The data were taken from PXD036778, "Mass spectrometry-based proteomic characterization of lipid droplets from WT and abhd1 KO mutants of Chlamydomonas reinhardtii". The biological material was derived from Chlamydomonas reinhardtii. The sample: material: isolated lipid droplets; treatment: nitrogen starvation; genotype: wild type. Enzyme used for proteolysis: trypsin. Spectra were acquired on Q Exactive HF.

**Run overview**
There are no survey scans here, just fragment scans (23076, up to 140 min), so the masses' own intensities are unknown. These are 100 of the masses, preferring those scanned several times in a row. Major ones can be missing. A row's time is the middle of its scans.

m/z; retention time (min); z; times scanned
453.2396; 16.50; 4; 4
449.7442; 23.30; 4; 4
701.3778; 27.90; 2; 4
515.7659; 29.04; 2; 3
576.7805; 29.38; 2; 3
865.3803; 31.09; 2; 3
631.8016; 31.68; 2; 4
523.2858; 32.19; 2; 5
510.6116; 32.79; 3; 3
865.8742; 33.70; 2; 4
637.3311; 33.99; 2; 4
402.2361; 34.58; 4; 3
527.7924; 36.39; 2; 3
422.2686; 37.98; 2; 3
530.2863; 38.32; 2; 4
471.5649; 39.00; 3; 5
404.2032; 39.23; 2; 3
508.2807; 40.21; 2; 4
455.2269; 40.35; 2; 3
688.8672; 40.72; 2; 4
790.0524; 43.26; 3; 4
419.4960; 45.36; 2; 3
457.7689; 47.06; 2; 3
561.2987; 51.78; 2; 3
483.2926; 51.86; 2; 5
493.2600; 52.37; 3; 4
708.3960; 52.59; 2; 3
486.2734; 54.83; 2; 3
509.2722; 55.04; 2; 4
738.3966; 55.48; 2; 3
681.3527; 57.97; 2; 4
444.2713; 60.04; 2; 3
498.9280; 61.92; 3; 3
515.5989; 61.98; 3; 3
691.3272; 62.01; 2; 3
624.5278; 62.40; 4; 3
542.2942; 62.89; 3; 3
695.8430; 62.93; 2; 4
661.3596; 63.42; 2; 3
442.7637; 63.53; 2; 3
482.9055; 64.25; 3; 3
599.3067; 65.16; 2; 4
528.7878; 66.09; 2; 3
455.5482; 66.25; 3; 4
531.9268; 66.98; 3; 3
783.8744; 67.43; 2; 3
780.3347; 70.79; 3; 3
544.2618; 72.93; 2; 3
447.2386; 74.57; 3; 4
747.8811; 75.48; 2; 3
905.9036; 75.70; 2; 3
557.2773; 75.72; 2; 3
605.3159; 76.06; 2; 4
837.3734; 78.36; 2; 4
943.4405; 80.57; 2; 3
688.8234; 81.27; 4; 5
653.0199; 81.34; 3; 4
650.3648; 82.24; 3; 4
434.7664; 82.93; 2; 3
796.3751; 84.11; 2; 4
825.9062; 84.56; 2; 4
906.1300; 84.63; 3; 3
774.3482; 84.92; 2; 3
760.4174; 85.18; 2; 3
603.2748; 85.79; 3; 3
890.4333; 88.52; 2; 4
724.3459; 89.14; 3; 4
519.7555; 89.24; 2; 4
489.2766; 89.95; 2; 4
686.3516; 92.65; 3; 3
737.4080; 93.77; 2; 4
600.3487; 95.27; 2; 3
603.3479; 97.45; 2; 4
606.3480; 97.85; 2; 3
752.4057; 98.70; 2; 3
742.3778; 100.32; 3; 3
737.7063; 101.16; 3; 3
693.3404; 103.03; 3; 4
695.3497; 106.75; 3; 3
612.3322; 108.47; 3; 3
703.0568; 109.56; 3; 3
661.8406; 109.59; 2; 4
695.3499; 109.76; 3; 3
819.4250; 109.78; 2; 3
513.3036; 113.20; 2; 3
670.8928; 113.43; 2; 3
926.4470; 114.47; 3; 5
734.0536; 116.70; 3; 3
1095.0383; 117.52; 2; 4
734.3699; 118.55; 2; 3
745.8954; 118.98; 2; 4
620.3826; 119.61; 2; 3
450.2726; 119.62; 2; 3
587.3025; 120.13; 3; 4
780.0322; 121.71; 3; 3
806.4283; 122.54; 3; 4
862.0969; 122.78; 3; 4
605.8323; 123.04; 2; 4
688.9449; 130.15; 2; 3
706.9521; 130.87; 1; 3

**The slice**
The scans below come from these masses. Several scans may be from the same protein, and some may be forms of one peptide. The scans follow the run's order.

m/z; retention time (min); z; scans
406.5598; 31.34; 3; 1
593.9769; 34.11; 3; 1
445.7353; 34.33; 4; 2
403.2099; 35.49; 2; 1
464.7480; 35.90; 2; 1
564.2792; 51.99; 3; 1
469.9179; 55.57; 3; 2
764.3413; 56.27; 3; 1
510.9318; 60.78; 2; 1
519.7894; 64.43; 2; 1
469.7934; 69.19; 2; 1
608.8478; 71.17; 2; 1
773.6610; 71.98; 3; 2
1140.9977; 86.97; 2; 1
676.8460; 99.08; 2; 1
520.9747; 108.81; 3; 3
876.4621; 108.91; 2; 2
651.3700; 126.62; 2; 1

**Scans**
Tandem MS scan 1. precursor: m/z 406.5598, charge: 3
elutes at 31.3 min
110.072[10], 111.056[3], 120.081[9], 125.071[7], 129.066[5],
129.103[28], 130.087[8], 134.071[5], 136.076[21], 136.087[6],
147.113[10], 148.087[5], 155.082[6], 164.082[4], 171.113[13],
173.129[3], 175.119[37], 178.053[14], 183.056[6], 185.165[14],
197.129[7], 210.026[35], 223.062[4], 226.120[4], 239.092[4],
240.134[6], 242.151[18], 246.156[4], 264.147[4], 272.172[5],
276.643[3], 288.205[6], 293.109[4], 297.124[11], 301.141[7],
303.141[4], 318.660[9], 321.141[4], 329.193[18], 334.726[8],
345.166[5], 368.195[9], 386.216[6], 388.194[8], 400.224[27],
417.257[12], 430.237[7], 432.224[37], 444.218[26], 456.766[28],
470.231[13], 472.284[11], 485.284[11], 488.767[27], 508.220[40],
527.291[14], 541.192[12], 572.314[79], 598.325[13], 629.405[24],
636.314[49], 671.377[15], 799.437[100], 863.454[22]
Top candidate: AAVLGAVKDM(+15.99)AR, secure, 98%
From: P-type Ca(2+) transporter (CHLRE_05g242350v5, A0A2K3DSH1)
Annotation:
572.314 → y5-CH4SO
636.314 → y5
508.220 → y4
432.224 → y8(2+)
175.119 → y1
456.766 → y9-CH4SO(2+)
488.767 → y9(2+)
400.224 → y8-CH4SO(2+)
444.218 → y4-CH4SO
242.151 → b3
329.193 → y3-CH4SO
318.660 → y5(2+)
368.195 → y6(2+)
125.071 → b2-H2O
246.156 → y2

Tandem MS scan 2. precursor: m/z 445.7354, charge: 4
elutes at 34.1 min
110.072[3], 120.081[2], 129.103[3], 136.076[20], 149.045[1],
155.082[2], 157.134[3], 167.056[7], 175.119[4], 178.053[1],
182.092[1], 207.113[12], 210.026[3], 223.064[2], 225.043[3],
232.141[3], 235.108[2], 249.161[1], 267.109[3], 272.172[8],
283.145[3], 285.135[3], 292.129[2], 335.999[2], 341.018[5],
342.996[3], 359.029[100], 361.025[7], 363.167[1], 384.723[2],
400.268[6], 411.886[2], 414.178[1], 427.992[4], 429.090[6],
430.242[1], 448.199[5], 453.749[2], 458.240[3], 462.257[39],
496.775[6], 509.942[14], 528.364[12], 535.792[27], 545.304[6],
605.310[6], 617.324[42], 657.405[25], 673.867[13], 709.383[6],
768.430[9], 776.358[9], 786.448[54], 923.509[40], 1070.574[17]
Top candidate: AYQAIYFHEEKKPR, secure, 99%
From: Phospholipid/glycerol acyltransferase domain-containing protein (CHLRE_05g248150v5, A0A2K3DS05)
Annotation:
786.448 → y6
617.324 → y9(2+)
923.509 → y7
462.257 → y7(2+)
535.792 → y8(2+)
657.405 → y5
136.076 → immonium Y
1070.574 → y8
673.867 → y10(2+)
207.113 → a2
528.364 → y4
272.172 → y2
400.268 → y3
709.383 → y11(2+)
448.199 → internal-YFH
175.119 → y1
285.135 → internal-FH
110.072 → immonium H
267.109 → internal-HE
235.108 → b2
292.129 → internal-YQ
384.723 → y6-H2O(2+)
411.886 → y9(3+)
120.081 → immonium F
453.749 → y7-NH3(2+)
414.178 → internal-FHE
363.167 → b3

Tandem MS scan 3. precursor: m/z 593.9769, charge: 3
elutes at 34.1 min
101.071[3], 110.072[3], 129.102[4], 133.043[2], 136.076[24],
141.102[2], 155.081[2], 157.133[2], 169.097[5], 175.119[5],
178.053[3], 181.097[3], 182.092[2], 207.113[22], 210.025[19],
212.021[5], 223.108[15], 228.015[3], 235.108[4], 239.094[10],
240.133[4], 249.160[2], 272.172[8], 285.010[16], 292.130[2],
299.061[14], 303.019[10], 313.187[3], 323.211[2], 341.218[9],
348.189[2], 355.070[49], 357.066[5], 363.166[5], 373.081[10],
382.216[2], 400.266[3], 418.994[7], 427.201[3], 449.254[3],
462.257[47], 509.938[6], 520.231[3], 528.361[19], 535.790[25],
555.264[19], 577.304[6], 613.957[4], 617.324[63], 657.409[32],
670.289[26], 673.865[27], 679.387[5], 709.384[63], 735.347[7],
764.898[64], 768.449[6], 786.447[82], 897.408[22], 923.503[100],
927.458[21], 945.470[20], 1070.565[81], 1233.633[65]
Same neutral mass as scan 2, in a different charge state and at about the same time. Shared peaks include scan 2's y6, y7, y7(2+), y8, y8(2+), y9(2+), y10(2+) and y11(2+).
Top candidate: AYQAIYFHEEKKPR, secure, 99%
From: Phospholipid/glycerol acyltransferase domain-containing protein (CHLRE_05g248150v5, A0A2K3DS05)
Annotation:
923.503 → y7
786.447 → y6
1070.565 → y8
1233.633 → y9
764.898 → y12-NH3(2+)
709.384 → y11(2+)
617.324 → y9(2+)
462.257 → y7(2+)
657.409 → y5
673.865 → y10(2+)
535.790 → y8(2+)
136.076 → immonium Y
207.113 → a2
528.361 → y4
272.172 → y2
363.166 → b3
175.119 → y1
235.108 → b2
400.266 → y3
110.072 → immonium H
313.187 → internal-QAI
101.071 → immonium Q
348.189 → internal-AIY
292.130 → internal-YQ

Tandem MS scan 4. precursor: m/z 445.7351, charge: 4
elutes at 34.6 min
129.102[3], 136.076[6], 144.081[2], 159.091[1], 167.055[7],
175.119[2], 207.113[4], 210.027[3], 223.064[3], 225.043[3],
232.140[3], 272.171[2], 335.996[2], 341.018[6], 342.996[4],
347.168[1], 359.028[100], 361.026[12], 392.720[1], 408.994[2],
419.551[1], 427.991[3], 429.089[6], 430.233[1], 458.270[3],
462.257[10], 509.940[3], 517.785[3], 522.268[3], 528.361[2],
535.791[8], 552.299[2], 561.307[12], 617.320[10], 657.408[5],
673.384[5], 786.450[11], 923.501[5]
The same precursor as scan 2. The peaks in common include that scan's y2, y4, y5, y6, y7, y7(2+), y8(2+) and y9(2+).
Top candidate: AYQAIYFHEEKKPR, secure, 99%
From: Phospholipid/glycerol acyltransferase domain-containing protein (CHLRE_05g248150v5, A0A2K3DS05)
Annotation:
786.450 → y6
617.320 → y9(2+)
462.257 → y7(2+)
535.791 → y8(2+)
136.076 → immonium Y
923.501 → y7
657.408 → y5
207.113 → a2
175.119 → y1
272.171 → y2
528.361 → y4

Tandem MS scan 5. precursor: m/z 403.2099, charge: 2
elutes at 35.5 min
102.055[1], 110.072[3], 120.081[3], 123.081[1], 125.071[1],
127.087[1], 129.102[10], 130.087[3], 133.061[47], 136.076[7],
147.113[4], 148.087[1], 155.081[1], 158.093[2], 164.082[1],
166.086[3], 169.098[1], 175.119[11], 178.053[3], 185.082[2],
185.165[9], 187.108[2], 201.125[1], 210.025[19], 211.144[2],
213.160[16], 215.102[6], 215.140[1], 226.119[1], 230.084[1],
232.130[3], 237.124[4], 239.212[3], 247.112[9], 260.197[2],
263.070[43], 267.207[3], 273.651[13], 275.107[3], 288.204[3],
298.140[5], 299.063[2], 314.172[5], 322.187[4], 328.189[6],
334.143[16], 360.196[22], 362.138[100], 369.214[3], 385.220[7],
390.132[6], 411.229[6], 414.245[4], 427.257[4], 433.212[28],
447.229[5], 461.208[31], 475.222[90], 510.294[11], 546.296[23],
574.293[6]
Top candidate: IVM(+15.99)DVVN, secure, 98%
From: Cytochrome c1 (cyc1, Q9FQ96)
Annotation:
362.138 → internal-VM(+15.99)D
475.222 → b4
133.061 → y1
461.208 → internal-VM(+15.99)DV
546.296 → a5
360.196 → b3
213.160 → b2
510.294 → b5-CH4SO
185.165 → a2
215.102 → y2-NH3
574.293 → b5
314.172 → y3-NH3
447.229 → a4
232.130 → y2

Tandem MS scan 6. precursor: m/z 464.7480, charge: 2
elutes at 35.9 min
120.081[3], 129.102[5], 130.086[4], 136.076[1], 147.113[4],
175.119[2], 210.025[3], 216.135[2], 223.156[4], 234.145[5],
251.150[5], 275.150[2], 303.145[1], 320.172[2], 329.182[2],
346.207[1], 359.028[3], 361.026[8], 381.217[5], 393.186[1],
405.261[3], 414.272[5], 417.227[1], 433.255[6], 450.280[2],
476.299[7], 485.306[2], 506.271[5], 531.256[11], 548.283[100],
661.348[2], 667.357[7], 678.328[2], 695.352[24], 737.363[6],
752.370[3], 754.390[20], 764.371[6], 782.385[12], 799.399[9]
Top candidate: RYIDFSK, secure, 99%
From: Phospholipid/glycerol acyltransferase domain-containing protein (CHLRE_05g248150v5, A0A2K3DS05)
Annotation:
548.283 → b4
695.352 → b5
754.390 → a6
782.385 → b6
531.256 → b4-NH3
667.357 → a5
764.371 → b6-H2O
433.255 → b3
234.145 → y2
129.102 → y1-H2O
381.217 → y3
147.113 → y1
130.086 → y1-NH3
120.081 → immonium F
405.261 → a3
678.328 → b5-NH3
216.135 → y2-H2O
320.172 → b2
303.145 → b2-NH3
136.076 → immonium Y

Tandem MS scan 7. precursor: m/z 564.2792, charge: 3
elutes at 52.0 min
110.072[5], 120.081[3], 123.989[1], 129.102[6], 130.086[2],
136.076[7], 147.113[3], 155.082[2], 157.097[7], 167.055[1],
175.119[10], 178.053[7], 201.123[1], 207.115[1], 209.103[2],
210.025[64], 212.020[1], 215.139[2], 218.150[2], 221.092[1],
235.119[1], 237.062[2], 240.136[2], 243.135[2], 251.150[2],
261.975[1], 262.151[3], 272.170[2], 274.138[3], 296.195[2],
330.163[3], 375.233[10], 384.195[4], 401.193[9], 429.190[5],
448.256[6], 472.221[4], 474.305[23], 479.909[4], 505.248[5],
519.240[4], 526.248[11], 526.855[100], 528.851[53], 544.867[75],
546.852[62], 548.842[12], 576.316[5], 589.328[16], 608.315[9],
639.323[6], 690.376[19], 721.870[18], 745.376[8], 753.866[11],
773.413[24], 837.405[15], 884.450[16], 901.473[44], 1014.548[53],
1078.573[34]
Top candidate: SPGYAHLQM(+15.99)TDVISR, secure, 99%
From: NADH dehydrogenase subunit 7 (CHLRE_09g405850v5, Q6V9A8)
Annotation:
901.473 → y8-CH4SO
1078.573 → y9
773.413 → y7-CH4SO
474.305 → y4
690.376 → y6
721.870 → y13-CH4SO(2+)
589.328 → y5
837.405 → y7
753.866 → y13(2+)
375.233 → y3
175.119 → y1
608.315 → y10(2+)
136.076 → immonium Y
157.097 → a2
639.323 → internal-PGYAHL
110.072 → immonium H
429.190 → internal-GYAH
262.151 → y2

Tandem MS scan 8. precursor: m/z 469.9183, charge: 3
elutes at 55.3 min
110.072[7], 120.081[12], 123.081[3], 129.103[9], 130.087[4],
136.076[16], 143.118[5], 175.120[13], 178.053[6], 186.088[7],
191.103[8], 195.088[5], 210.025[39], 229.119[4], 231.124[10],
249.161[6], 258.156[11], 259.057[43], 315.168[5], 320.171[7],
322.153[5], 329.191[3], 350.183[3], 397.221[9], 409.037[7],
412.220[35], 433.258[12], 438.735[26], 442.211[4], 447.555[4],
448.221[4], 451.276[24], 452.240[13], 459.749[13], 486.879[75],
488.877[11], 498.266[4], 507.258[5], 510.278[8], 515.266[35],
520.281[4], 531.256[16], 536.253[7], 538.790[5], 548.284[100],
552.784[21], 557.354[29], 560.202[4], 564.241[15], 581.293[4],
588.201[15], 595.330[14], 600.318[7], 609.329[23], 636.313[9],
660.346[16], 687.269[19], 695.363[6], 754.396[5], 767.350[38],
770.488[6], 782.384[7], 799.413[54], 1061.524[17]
Against scan 6, the neutral mass is about 479.25 Da heavier. The peaks in common include that scan's b2, b3, b4, b5 and b6.
Top candidate: RYIDFSKHGLTA, secure, 99%
From: Phospholipid/glycerol acyltransferase domain-containing protein (CHLRE_05g248150v5, A0A2K3DS05)
Annotation:
548.284 → b4
515.266 → b8-H2O(2+)
609.329 → b10(2+)
552.784 → b9(2+)
531.256 → b4-NH3
136.076 → immonium Y
433.258 → b3
120.081 → immonium F
191.103 → y2
110.072 → immonium H
320.171 → b2
782.384 → b6
600.318 → b10-H2O(2+)
695.363 → b5
498.266 → y5

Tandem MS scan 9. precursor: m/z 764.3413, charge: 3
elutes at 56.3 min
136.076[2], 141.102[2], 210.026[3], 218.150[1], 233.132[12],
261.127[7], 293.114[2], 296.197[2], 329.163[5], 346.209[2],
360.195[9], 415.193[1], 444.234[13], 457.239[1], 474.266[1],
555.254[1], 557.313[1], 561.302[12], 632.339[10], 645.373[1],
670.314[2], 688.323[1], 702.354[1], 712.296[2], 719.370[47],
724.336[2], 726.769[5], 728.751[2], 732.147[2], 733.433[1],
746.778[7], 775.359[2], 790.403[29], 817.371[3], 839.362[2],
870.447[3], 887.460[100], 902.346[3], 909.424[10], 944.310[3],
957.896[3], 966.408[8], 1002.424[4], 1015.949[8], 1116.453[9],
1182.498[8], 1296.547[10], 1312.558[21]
Top candidate: M(+15.99)LVDGGVEYEDGTPASASQQAK plus a sodium ion in place of a proton (+21.982 Da), site not determined, probable, 90%
From: Cytochrome c1 (cyc1, Q9FQ96)
Annotation:
887.460 → y9
719.370 → y7
790.403 → y8
444.234 → y9(2+)
561.302 → y5
233.132 → a2
632.339 → y6
360.195 → b3
966.408 → y19(2+)
1015.949 → y20(2+)
1182.498 → b11-CH4SO
261.127 → b2
1002.424 → b9
957.896 → y19-NH3(2+)
839.362 → b8
346.209 → y3
136.076 → immonium Y
775.359 → b8-CH4SO
670.314 → b7-H2O
296.197 → b3-CH4SO
293.114 → internal-YE
218.150 → y2
474.266 → y4
457.239 → y4-NH3
415.193 → internal-ASQQ

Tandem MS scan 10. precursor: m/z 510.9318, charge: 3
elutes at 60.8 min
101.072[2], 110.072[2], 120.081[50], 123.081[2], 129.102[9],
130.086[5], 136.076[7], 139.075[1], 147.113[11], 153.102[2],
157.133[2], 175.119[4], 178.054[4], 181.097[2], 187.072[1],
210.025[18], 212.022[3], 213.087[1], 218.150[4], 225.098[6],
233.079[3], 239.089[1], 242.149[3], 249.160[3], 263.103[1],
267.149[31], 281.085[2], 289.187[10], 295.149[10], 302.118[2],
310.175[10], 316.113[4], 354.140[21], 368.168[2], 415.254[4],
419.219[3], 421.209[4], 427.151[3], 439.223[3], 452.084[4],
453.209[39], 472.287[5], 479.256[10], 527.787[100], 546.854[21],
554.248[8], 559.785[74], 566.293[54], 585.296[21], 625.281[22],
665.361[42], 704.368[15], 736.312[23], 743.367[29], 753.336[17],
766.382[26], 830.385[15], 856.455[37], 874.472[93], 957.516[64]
Top candidate: SHEVLVIQADEYK, secure, 99%
From: Uncharacterized protein (CHLRE_10g459400v5, A8I0Y9)
Annotation:
566.293 → b5
665.361 → b6
453.209 → b4
736.312 → y6-NH3
625.281 → y5
354.140 → b3
753.336 → y6
147.113 → y1
310.175 → y2
129.102 → y1-H2O
554.248 → y4
136.076 → immonium Y
225.098 → b2
130.086 → y1-NH3
421.209 → y3-H2O
316.113 → internal-ADE
439.223 → y3
368.168 → y6-H2O(2+)
101.072 → immonium Q
110.072 → immonium H

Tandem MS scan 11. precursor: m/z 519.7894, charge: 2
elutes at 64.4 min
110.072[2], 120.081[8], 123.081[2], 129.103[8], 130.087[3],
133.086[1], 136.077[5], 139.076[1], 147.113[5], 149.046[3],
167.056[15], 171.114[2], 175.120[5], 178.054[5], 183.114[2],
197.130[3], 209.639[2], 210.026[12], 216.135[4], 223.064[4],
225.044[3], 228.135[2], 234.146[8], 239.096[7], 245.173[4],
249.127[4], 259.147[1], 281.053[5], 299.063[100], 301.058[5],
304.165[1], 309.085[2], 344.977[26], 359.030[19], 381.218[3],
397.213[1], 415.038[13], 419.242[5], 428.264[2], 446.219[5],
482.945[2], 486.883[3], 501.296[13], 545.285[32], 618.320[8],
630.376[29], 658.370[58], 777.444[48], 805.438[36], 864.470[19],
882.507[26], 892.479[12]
Top candidate: RAW(+31.99)VLFSK, probable, 85%
From: Phospholipid/glycerol acyltransferase domain-containing protein (CHLRE_05g248150v5, A0A2K3DS05)
Annotation:
658.370 → b5
777.444 → a6
805.438 → b6
545.285 → b4
630.376 → a5
864.470 → y7-H2O
892.479 → b7
234.146 → y2
129.103 → y1-H2O
120.081 → immonium F
446.219 → b3
147.113 → y1
216.135 → y2-H2O
381.218 → y3
130.087 → y1-NH3
397.213 → y6-H2O(2+)

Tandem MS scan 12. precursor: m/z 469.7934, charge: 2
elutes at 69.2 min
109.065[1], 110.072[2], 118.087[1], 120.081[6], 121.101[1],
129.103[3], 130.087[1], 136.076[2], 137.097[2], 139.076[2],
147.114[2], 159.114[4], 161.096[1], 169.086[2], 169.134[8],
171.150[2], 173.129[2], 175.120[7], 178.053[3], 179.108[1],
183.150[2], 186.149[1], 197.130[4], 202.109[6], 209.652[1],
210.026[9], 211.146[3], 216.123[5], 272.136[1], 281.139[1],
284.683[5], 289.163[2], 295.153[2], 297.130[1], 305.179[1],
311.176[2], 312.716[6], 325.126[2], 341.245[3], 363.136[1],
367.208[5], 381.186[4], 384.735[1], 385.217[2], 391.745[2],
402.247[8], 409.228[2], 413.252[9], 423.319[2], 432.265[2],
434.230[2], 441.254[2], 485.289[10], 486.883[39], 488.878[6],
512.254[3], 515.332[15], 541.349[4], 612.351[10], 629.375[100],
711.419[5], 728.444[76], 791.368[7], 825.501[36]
Top candidate: LPVNLINR, secure, 99%
From: DUF676 domain-containing protein (CHLRE_14g615600v5, A0A2K3CXK5)
Annotation:
629.375 → y5
728.444 → y6
825.501 → y7
515.332 → y4
612.351 → y5-NH3
413.252 → y7(2+)
169.134 → internal-PV-CO
402.247 → y3
175.120 → y1
711.419 → y6-NH3
197.130 → internal-PV
211.146 → b2
183.150 → a2
385.217 → y3-NH3
289.163 → y2
272.136 → y2-NH3

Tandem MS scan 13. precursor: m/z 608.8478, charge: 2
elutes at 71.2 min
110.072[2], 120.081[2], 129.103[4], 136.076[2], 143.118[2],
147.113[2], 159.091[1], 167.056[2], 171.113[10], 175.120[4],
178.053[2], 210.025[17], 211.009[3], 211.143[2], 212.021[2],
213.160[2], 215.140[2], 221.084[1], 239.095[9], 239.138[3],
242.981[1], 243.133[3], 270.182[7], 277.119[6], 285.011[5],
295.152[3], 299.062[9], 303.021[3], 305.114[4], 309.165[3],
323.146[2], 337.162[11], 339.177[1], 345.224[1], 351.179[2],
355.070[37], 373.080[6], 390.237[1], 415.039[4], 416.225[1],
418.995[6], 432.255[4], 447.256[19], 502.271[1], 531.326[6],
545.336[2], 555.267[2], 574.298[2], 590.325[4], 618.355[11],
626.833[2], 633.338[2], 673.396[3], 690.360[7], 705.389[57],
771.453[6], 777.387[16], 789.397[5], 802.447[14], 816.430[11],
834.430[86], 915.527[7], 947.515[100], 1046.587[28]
Top candidate: VAVLESSVSGLR, secure, 99%
From: Uncharacterized protein (CHLRE_10g459400v5, A8I0Y9)
Annotation:
947.515 → y9
834.430 → y8
705.389 → y7
1046.587 → y10
618.355 → y6
816.430 → y8-H2O
171.113 → b2
270.182 → b3
531.326 → y5
175.120 → y1
432.255 → y4
243.133 → internal-LE
143.118 → a2
213.160 → internal-VL
215.140 → internal-LE-CO
345.224 → y3

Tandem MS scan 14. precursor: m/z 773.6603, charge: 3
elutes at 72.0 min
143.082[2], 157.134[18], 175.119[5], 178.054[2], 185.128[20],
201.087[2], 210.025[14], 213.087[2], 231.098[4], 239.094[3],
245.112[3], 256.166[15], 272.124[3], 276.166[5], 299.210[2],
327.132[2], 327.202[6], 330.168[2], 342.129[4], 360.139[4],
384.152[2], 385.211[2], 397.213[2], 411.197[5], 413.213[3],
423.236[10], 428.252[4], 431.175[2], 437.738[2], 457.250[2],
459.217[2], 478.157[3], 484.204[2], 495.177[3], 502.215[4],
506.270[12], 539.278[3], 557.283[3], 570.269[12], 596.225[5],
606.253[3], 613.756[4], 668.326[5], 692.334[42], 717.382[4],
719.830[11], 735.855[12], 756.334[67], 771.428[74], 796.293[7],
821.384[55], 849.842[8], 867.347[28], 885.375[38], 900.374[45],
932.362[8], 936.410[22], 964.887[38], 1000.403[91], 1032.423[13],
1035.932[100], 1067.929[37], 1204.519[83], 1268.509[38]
Top candidate: ALAAETEVEDGPNDEGEM(+15.99)FTR plus a sodium ion in place of a proton (+21.982 Da), site not determined, probable, 90%
From: Cytochrome c1 (cyc1, Q9FQ96)
Annotation:
1035.932 → y19-CH4SO(2+)
1000.403 → y8
1204.519 → y11-CH4SO
756.334 → y6
821.384 → y7-CH4SO
900.374 → y16-CH4SO(2+)
692.334 → y6-CH4SO
885.375 → y7
1268.509 → y11
1067.929 → y19(2+)
936.410 → y8-CH4SO
185.128 → b2
157.134 → a2
256.166 → b3
570.269 → y4
506.270 → y4-CH4SO
423.236 → y3
932.362 → y16(2+)
327.202 → b4
175.119 → y1
276.166 → y2
231.098 → internal-ET
606.253 → y10(2+)
272.124 → internal-AAE
539.278 → b6-H2O
327.132 → internal-PND
143.082 → internal-AA
201.087 → internal-AE
213.087 → internal-ET-H2O
384.152 → internal-DGPN
299.210 → a4

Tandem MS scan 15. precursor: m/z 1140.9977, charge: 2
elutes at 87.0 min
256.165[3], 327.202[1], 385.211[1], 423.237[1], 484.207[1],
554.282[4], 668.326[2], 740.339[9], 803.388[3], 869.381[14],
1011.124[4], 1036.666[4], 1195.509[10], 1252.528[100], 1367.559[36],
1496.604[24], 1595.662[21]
Compared with scan 14, the neutral mass is about 37.98 Da lighter. Recurring here: scan 14's b3, b4 and y3.
Top candidate: ALAAETEVEDGPNDEGEMFTR, secure, 99%
From: Cytochrome c1 (cyc1, Q9FQ96)
Annotation:
1252.528 → y11
1367.559 → y12
1496.604 → y13
1595.662 → y14
869.381 → y7
1195.509 → y10
740.339 → y6
554.282 → y4
256.165 → b3
668.326 → b7-H2O
423.237 → y3
327.202 → b4
385.211 → internal-LAAE

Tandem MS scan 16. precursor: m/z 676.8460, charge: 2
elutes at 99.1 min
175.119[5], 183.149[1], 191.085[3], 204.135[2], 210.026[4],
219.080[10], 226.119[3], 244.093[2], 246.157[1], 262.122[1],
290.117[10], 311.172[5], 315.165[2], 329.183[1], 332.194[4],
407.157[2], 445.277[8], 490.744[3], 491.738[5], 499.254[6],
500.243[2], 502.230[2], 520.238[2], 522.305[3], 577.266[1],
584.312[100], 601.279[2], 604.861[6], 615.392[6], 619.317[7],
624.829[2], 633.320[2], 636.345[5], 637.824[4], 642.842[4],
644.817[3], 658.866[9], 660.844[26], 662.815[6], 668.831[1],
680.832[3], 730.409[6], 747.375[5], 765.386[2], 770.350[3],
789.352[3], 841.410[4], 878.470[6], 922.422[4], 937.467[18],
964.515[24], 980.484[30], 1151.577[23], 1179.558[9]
Top candidate: M(+15.99)AAVSFDGILQGK, secure, 99%
From: Enoyl reductase (ER) domain-containing protein (CHLRE_06g297400v5, A0A2K3DQP6)
Annotation:
964.515 → y9
219.080 → b2
290.117 → b3
445.277 → y4
730.409 → y7
332.194 → y3
191.085 → a2
226.119 → b3-CH4SO
315.165 → y3-NH3
204.135 → y2
262.122 → a3

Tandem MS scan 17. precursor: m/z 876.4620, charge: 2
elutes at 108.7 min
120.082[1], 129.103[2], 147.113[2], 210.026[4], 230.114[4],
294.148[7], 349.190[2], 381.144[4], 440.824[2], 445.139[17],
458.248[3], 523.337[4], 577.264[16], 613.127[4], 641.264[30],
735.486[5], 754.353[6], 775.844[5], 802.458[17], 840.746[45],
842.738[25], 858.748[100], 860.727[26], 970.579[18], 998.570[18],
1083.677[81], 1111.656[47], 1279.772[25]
Top candidate: TGAFVLGRPVLPVC(+47.98)M(+15.99)K, uncertain, 40%
From: Phospholipid/glycerol acyltransferase domain-containing protein (CHLRE_05g248150v5, A0A2K3DS05), if the peptide is right
Annotation:
1111.656 → b11
641.264 → y5
970.579 → a10
998.570 → b10
802.458 → b8
445.139 → y3
577.264 → y5-CH4SO
294.148 → y2
754.353 → y6
230.114 → b3
381.144 → y3-CH4SO
147.113 → y1
129.103 → y1-H2O
120.082 → immonium F

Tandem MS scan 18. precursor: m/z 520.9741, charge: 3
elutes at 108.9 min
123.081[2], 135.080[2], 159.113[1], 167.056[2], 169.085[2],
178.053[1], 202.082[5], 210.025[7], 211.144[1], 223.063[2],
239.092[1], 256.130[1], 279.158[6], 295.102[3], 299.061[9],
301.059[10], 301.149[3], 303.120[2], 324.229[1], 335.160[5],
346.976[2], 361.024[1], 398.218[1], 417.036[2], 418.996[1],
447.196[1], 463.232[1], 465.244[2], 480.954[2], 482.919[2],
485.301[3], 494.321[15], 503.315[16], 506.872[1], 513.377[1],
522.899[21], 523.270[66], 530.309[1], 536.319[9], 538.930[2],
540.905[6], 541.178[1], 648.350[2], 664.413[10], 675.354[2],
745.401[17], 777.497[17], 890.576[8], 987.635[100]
Top candidate: SSVSNVPILKYVVR, probable, 90%
From: Phospholipid/glycerol acyltransferase domain-containing protein (CHLRE_05g248150v5, A0A2K3DS05)
Annotation:
987.635 → y8
777.497 → y6
494.321 → y8(2+)
664.413 → y5
536.319 → y4
890.576 → y7
202.082 → internal-SN
301.149 → internal-VSN
211.144 → internal-PI
256.130 → b3-H2O
324.229 → internal-PIL

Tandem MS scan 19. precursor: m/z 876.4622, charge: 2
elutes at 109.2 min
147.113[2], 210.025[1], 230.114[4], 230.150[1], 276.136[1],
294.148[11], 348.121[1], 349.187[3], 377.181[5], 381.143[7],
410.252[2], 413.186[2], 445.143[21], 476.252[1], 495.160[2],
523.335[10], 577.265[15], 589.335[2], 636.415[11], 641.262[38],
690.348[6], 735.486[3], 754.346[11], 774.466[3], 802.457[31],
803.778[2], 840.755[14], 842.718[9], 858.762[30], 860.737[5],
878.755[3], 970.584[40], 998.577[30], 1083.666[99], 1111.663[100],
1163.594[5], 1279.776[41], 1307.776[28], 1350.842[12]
Top candidate: TGAFVLGRPVLPVC(+47.98)M(+15.99)K, probable, 90%
From: Phospholipid/glycerol acyltransferase domain-containing protein (CHLRE_05g248150v5, A0A2K3DS05)
Annotation:
1111.663 → b11
1083.666 → a11
970.584 → a10
641.262 → y5
802.457 → b8
998.577 → b10
1307.776 → b13
445.143 → y3
577.265 → y5-CH4SO
294.148 → y2
754.346 → y6
381.143 → y3-CH4SO
690.348 → y6-CH4SO
377.181 → b4
1163.594 → y10
230.114 → b3
774.466 → a8
349.187 → a4
147.113 → y1
410.252 → internal-GRPV
589.335 → b6
495.160 → internal-PVC(+47.98)M(+15.99)
476.252 → b5
230.150 → y2-CH4SO
276.136 → y2-H2O
348.121 → internal-PVC(+47.98)

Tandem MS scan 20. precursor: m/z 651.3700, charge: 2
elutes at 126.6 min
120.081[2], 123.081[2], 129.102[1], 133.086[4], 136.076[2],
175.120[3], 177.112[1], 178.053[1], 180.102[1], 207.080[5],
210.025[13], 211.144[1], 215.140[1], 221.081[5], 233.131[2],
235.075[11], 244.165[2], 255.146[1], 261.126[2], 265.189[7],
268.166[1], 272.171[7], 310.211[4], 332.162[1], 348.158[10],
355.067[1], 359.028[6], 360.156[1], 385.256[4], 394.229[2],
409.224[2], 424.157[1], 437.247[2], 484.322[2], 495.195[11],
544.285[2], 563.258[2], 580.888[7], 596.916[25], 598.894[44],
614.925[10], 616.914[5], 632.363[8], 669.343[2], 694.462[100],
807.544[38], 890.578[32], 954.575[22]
Top candidate: M(+31.99)AIM(+15.99)LPLVIPR, probable, 85%
From: Phospholipid/glycerol acyltransferase domain-containing protein (CHLRE_05g248150v5, A0A2K3DS05)
Annotation:
694.462 → y6
807.544 → y7
890.578 → y8-CH4SO
954.575 → y8
235.075 → b2
495.195 → b4
348.158 → b3
272.171 → y2
207.080 → a2
385.256 → y3
310.211 → internal-PLV
175.120 → y1
261.126 → internal-IM(+15.99)
484.322 → y4
233.131 → internal-IM(+15.99)-CO
255.146 → y2-NH3
211.144 → internal-LP
332.162 → internal-AIM(+15.99)

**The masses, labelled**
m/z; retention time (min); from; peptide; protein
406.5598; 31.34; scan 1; AAVLGAVKDM(+15.99)AR; P-type Ca(2+) transporter (A0A2K3DSH1)
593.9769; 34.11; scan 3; AYQAIYFHEEKKPR; Phospholipid/glycerol acyltransferase domain-containing protein (A0A2K3DS05)
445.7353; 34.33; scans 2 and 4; AYQAIYFHEEKKPR; Phospholipid/glycerol acyltransferase domain-containing protein (A0A2K3DS05)
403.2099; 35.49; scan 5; IVM(+15.99)DVVN; cyc1
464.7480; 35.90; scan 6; RYIDFSK; Phospholipid/glycerol acyltransferase domain-containing protein (A0A2K3DS05)
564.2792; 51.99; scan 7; SPGYAHLQM(+15.99)TDVISR; NADH dehydrogenase subunit 7 (Q6V9A8)
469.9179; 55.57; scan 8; RYIDFSKHGLTA; Phospholipid/glycerol acyltransferase domain-containing protein (A0A2K3DS05)
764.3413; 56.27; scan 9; M(+15.99)LVDGGVEYEDGTPASASQQAK and a sodium ion in place of a proton (+21.982 Da), position not fixed by the fragments; cyc1
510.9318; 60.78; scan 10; SHEVLVIQADEYK; Uncharacterized protein (A8I0Y9)
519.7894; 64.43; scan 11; RAW(+31.99)VLFSK; Phospholipid/glycerol acyltransferase domain-containing protein (A0A2K3DS05)
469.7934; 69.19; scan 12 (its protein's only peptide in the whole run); LPVNLINR; DUF676 domain-containing protein (A0A2K3CXK5) (rests on one peptide)
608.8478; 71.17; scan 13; VAVLESSVSGLR; Uncharacterized protein (A8I0Y9)
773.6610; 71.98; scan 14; ALAAETEVEDGPNDEGEM(+15.99)FTR + a sodium ion in place of a proton (+21.982 Da) (site open); cyc1
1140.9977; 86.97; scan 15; ALAAETEVEDGPNDEGEMFTR; cyc1
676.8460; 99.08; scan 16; M(+15.99)AAVSFDGILQGK; Enoyl reductase (ER) domain-containing protein (A0A2K3DQP6)
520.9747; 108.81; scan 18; SSVSNVPILKYVVR; Phospholipid/glycerol acyltransferase domain-containing protein (A0A2K3DS05)
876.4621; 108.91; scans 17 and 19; TGAFVLGRPVLPVC(+47.98)M(+15.99)K; Phospholipid/glycerol acyltransferase domain-containing protein (A0A2K3DS05)
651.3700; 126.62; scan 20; M(+31.99)AIM(+15.99)LPLVIPR; Phospholipid/glycerol acyltransferase domain-containing protein (A0A2K3DS05)

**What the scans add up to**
- Scans 2, 3, 4, 6, 8, 11, 18, 19 and 20: 7 peptides of Phospholipid/glycerol acyltransferase domain-containing protein (CHLRE_05g248150v5, A0A2K3DS05). These scans cover residues 40-50, 83-90, 147-174, 240-255 and 359-370 of its 370 residues. Scan 17 may belong here too.
- Scans 5, 9, 14 and 15: 3 peptides of Cytochrome c1 (cyc1, Q9FQ96). These scans cover residues 136-156, 236-257 and 308-314 of its 314 residues.
- Scans 10 and 13: 2 peptides of Uncharacterized protein (CHLRE_10g459400v5, A8I0Y9). These scans cover residues 31-43 and 50-61 of its 100 residues.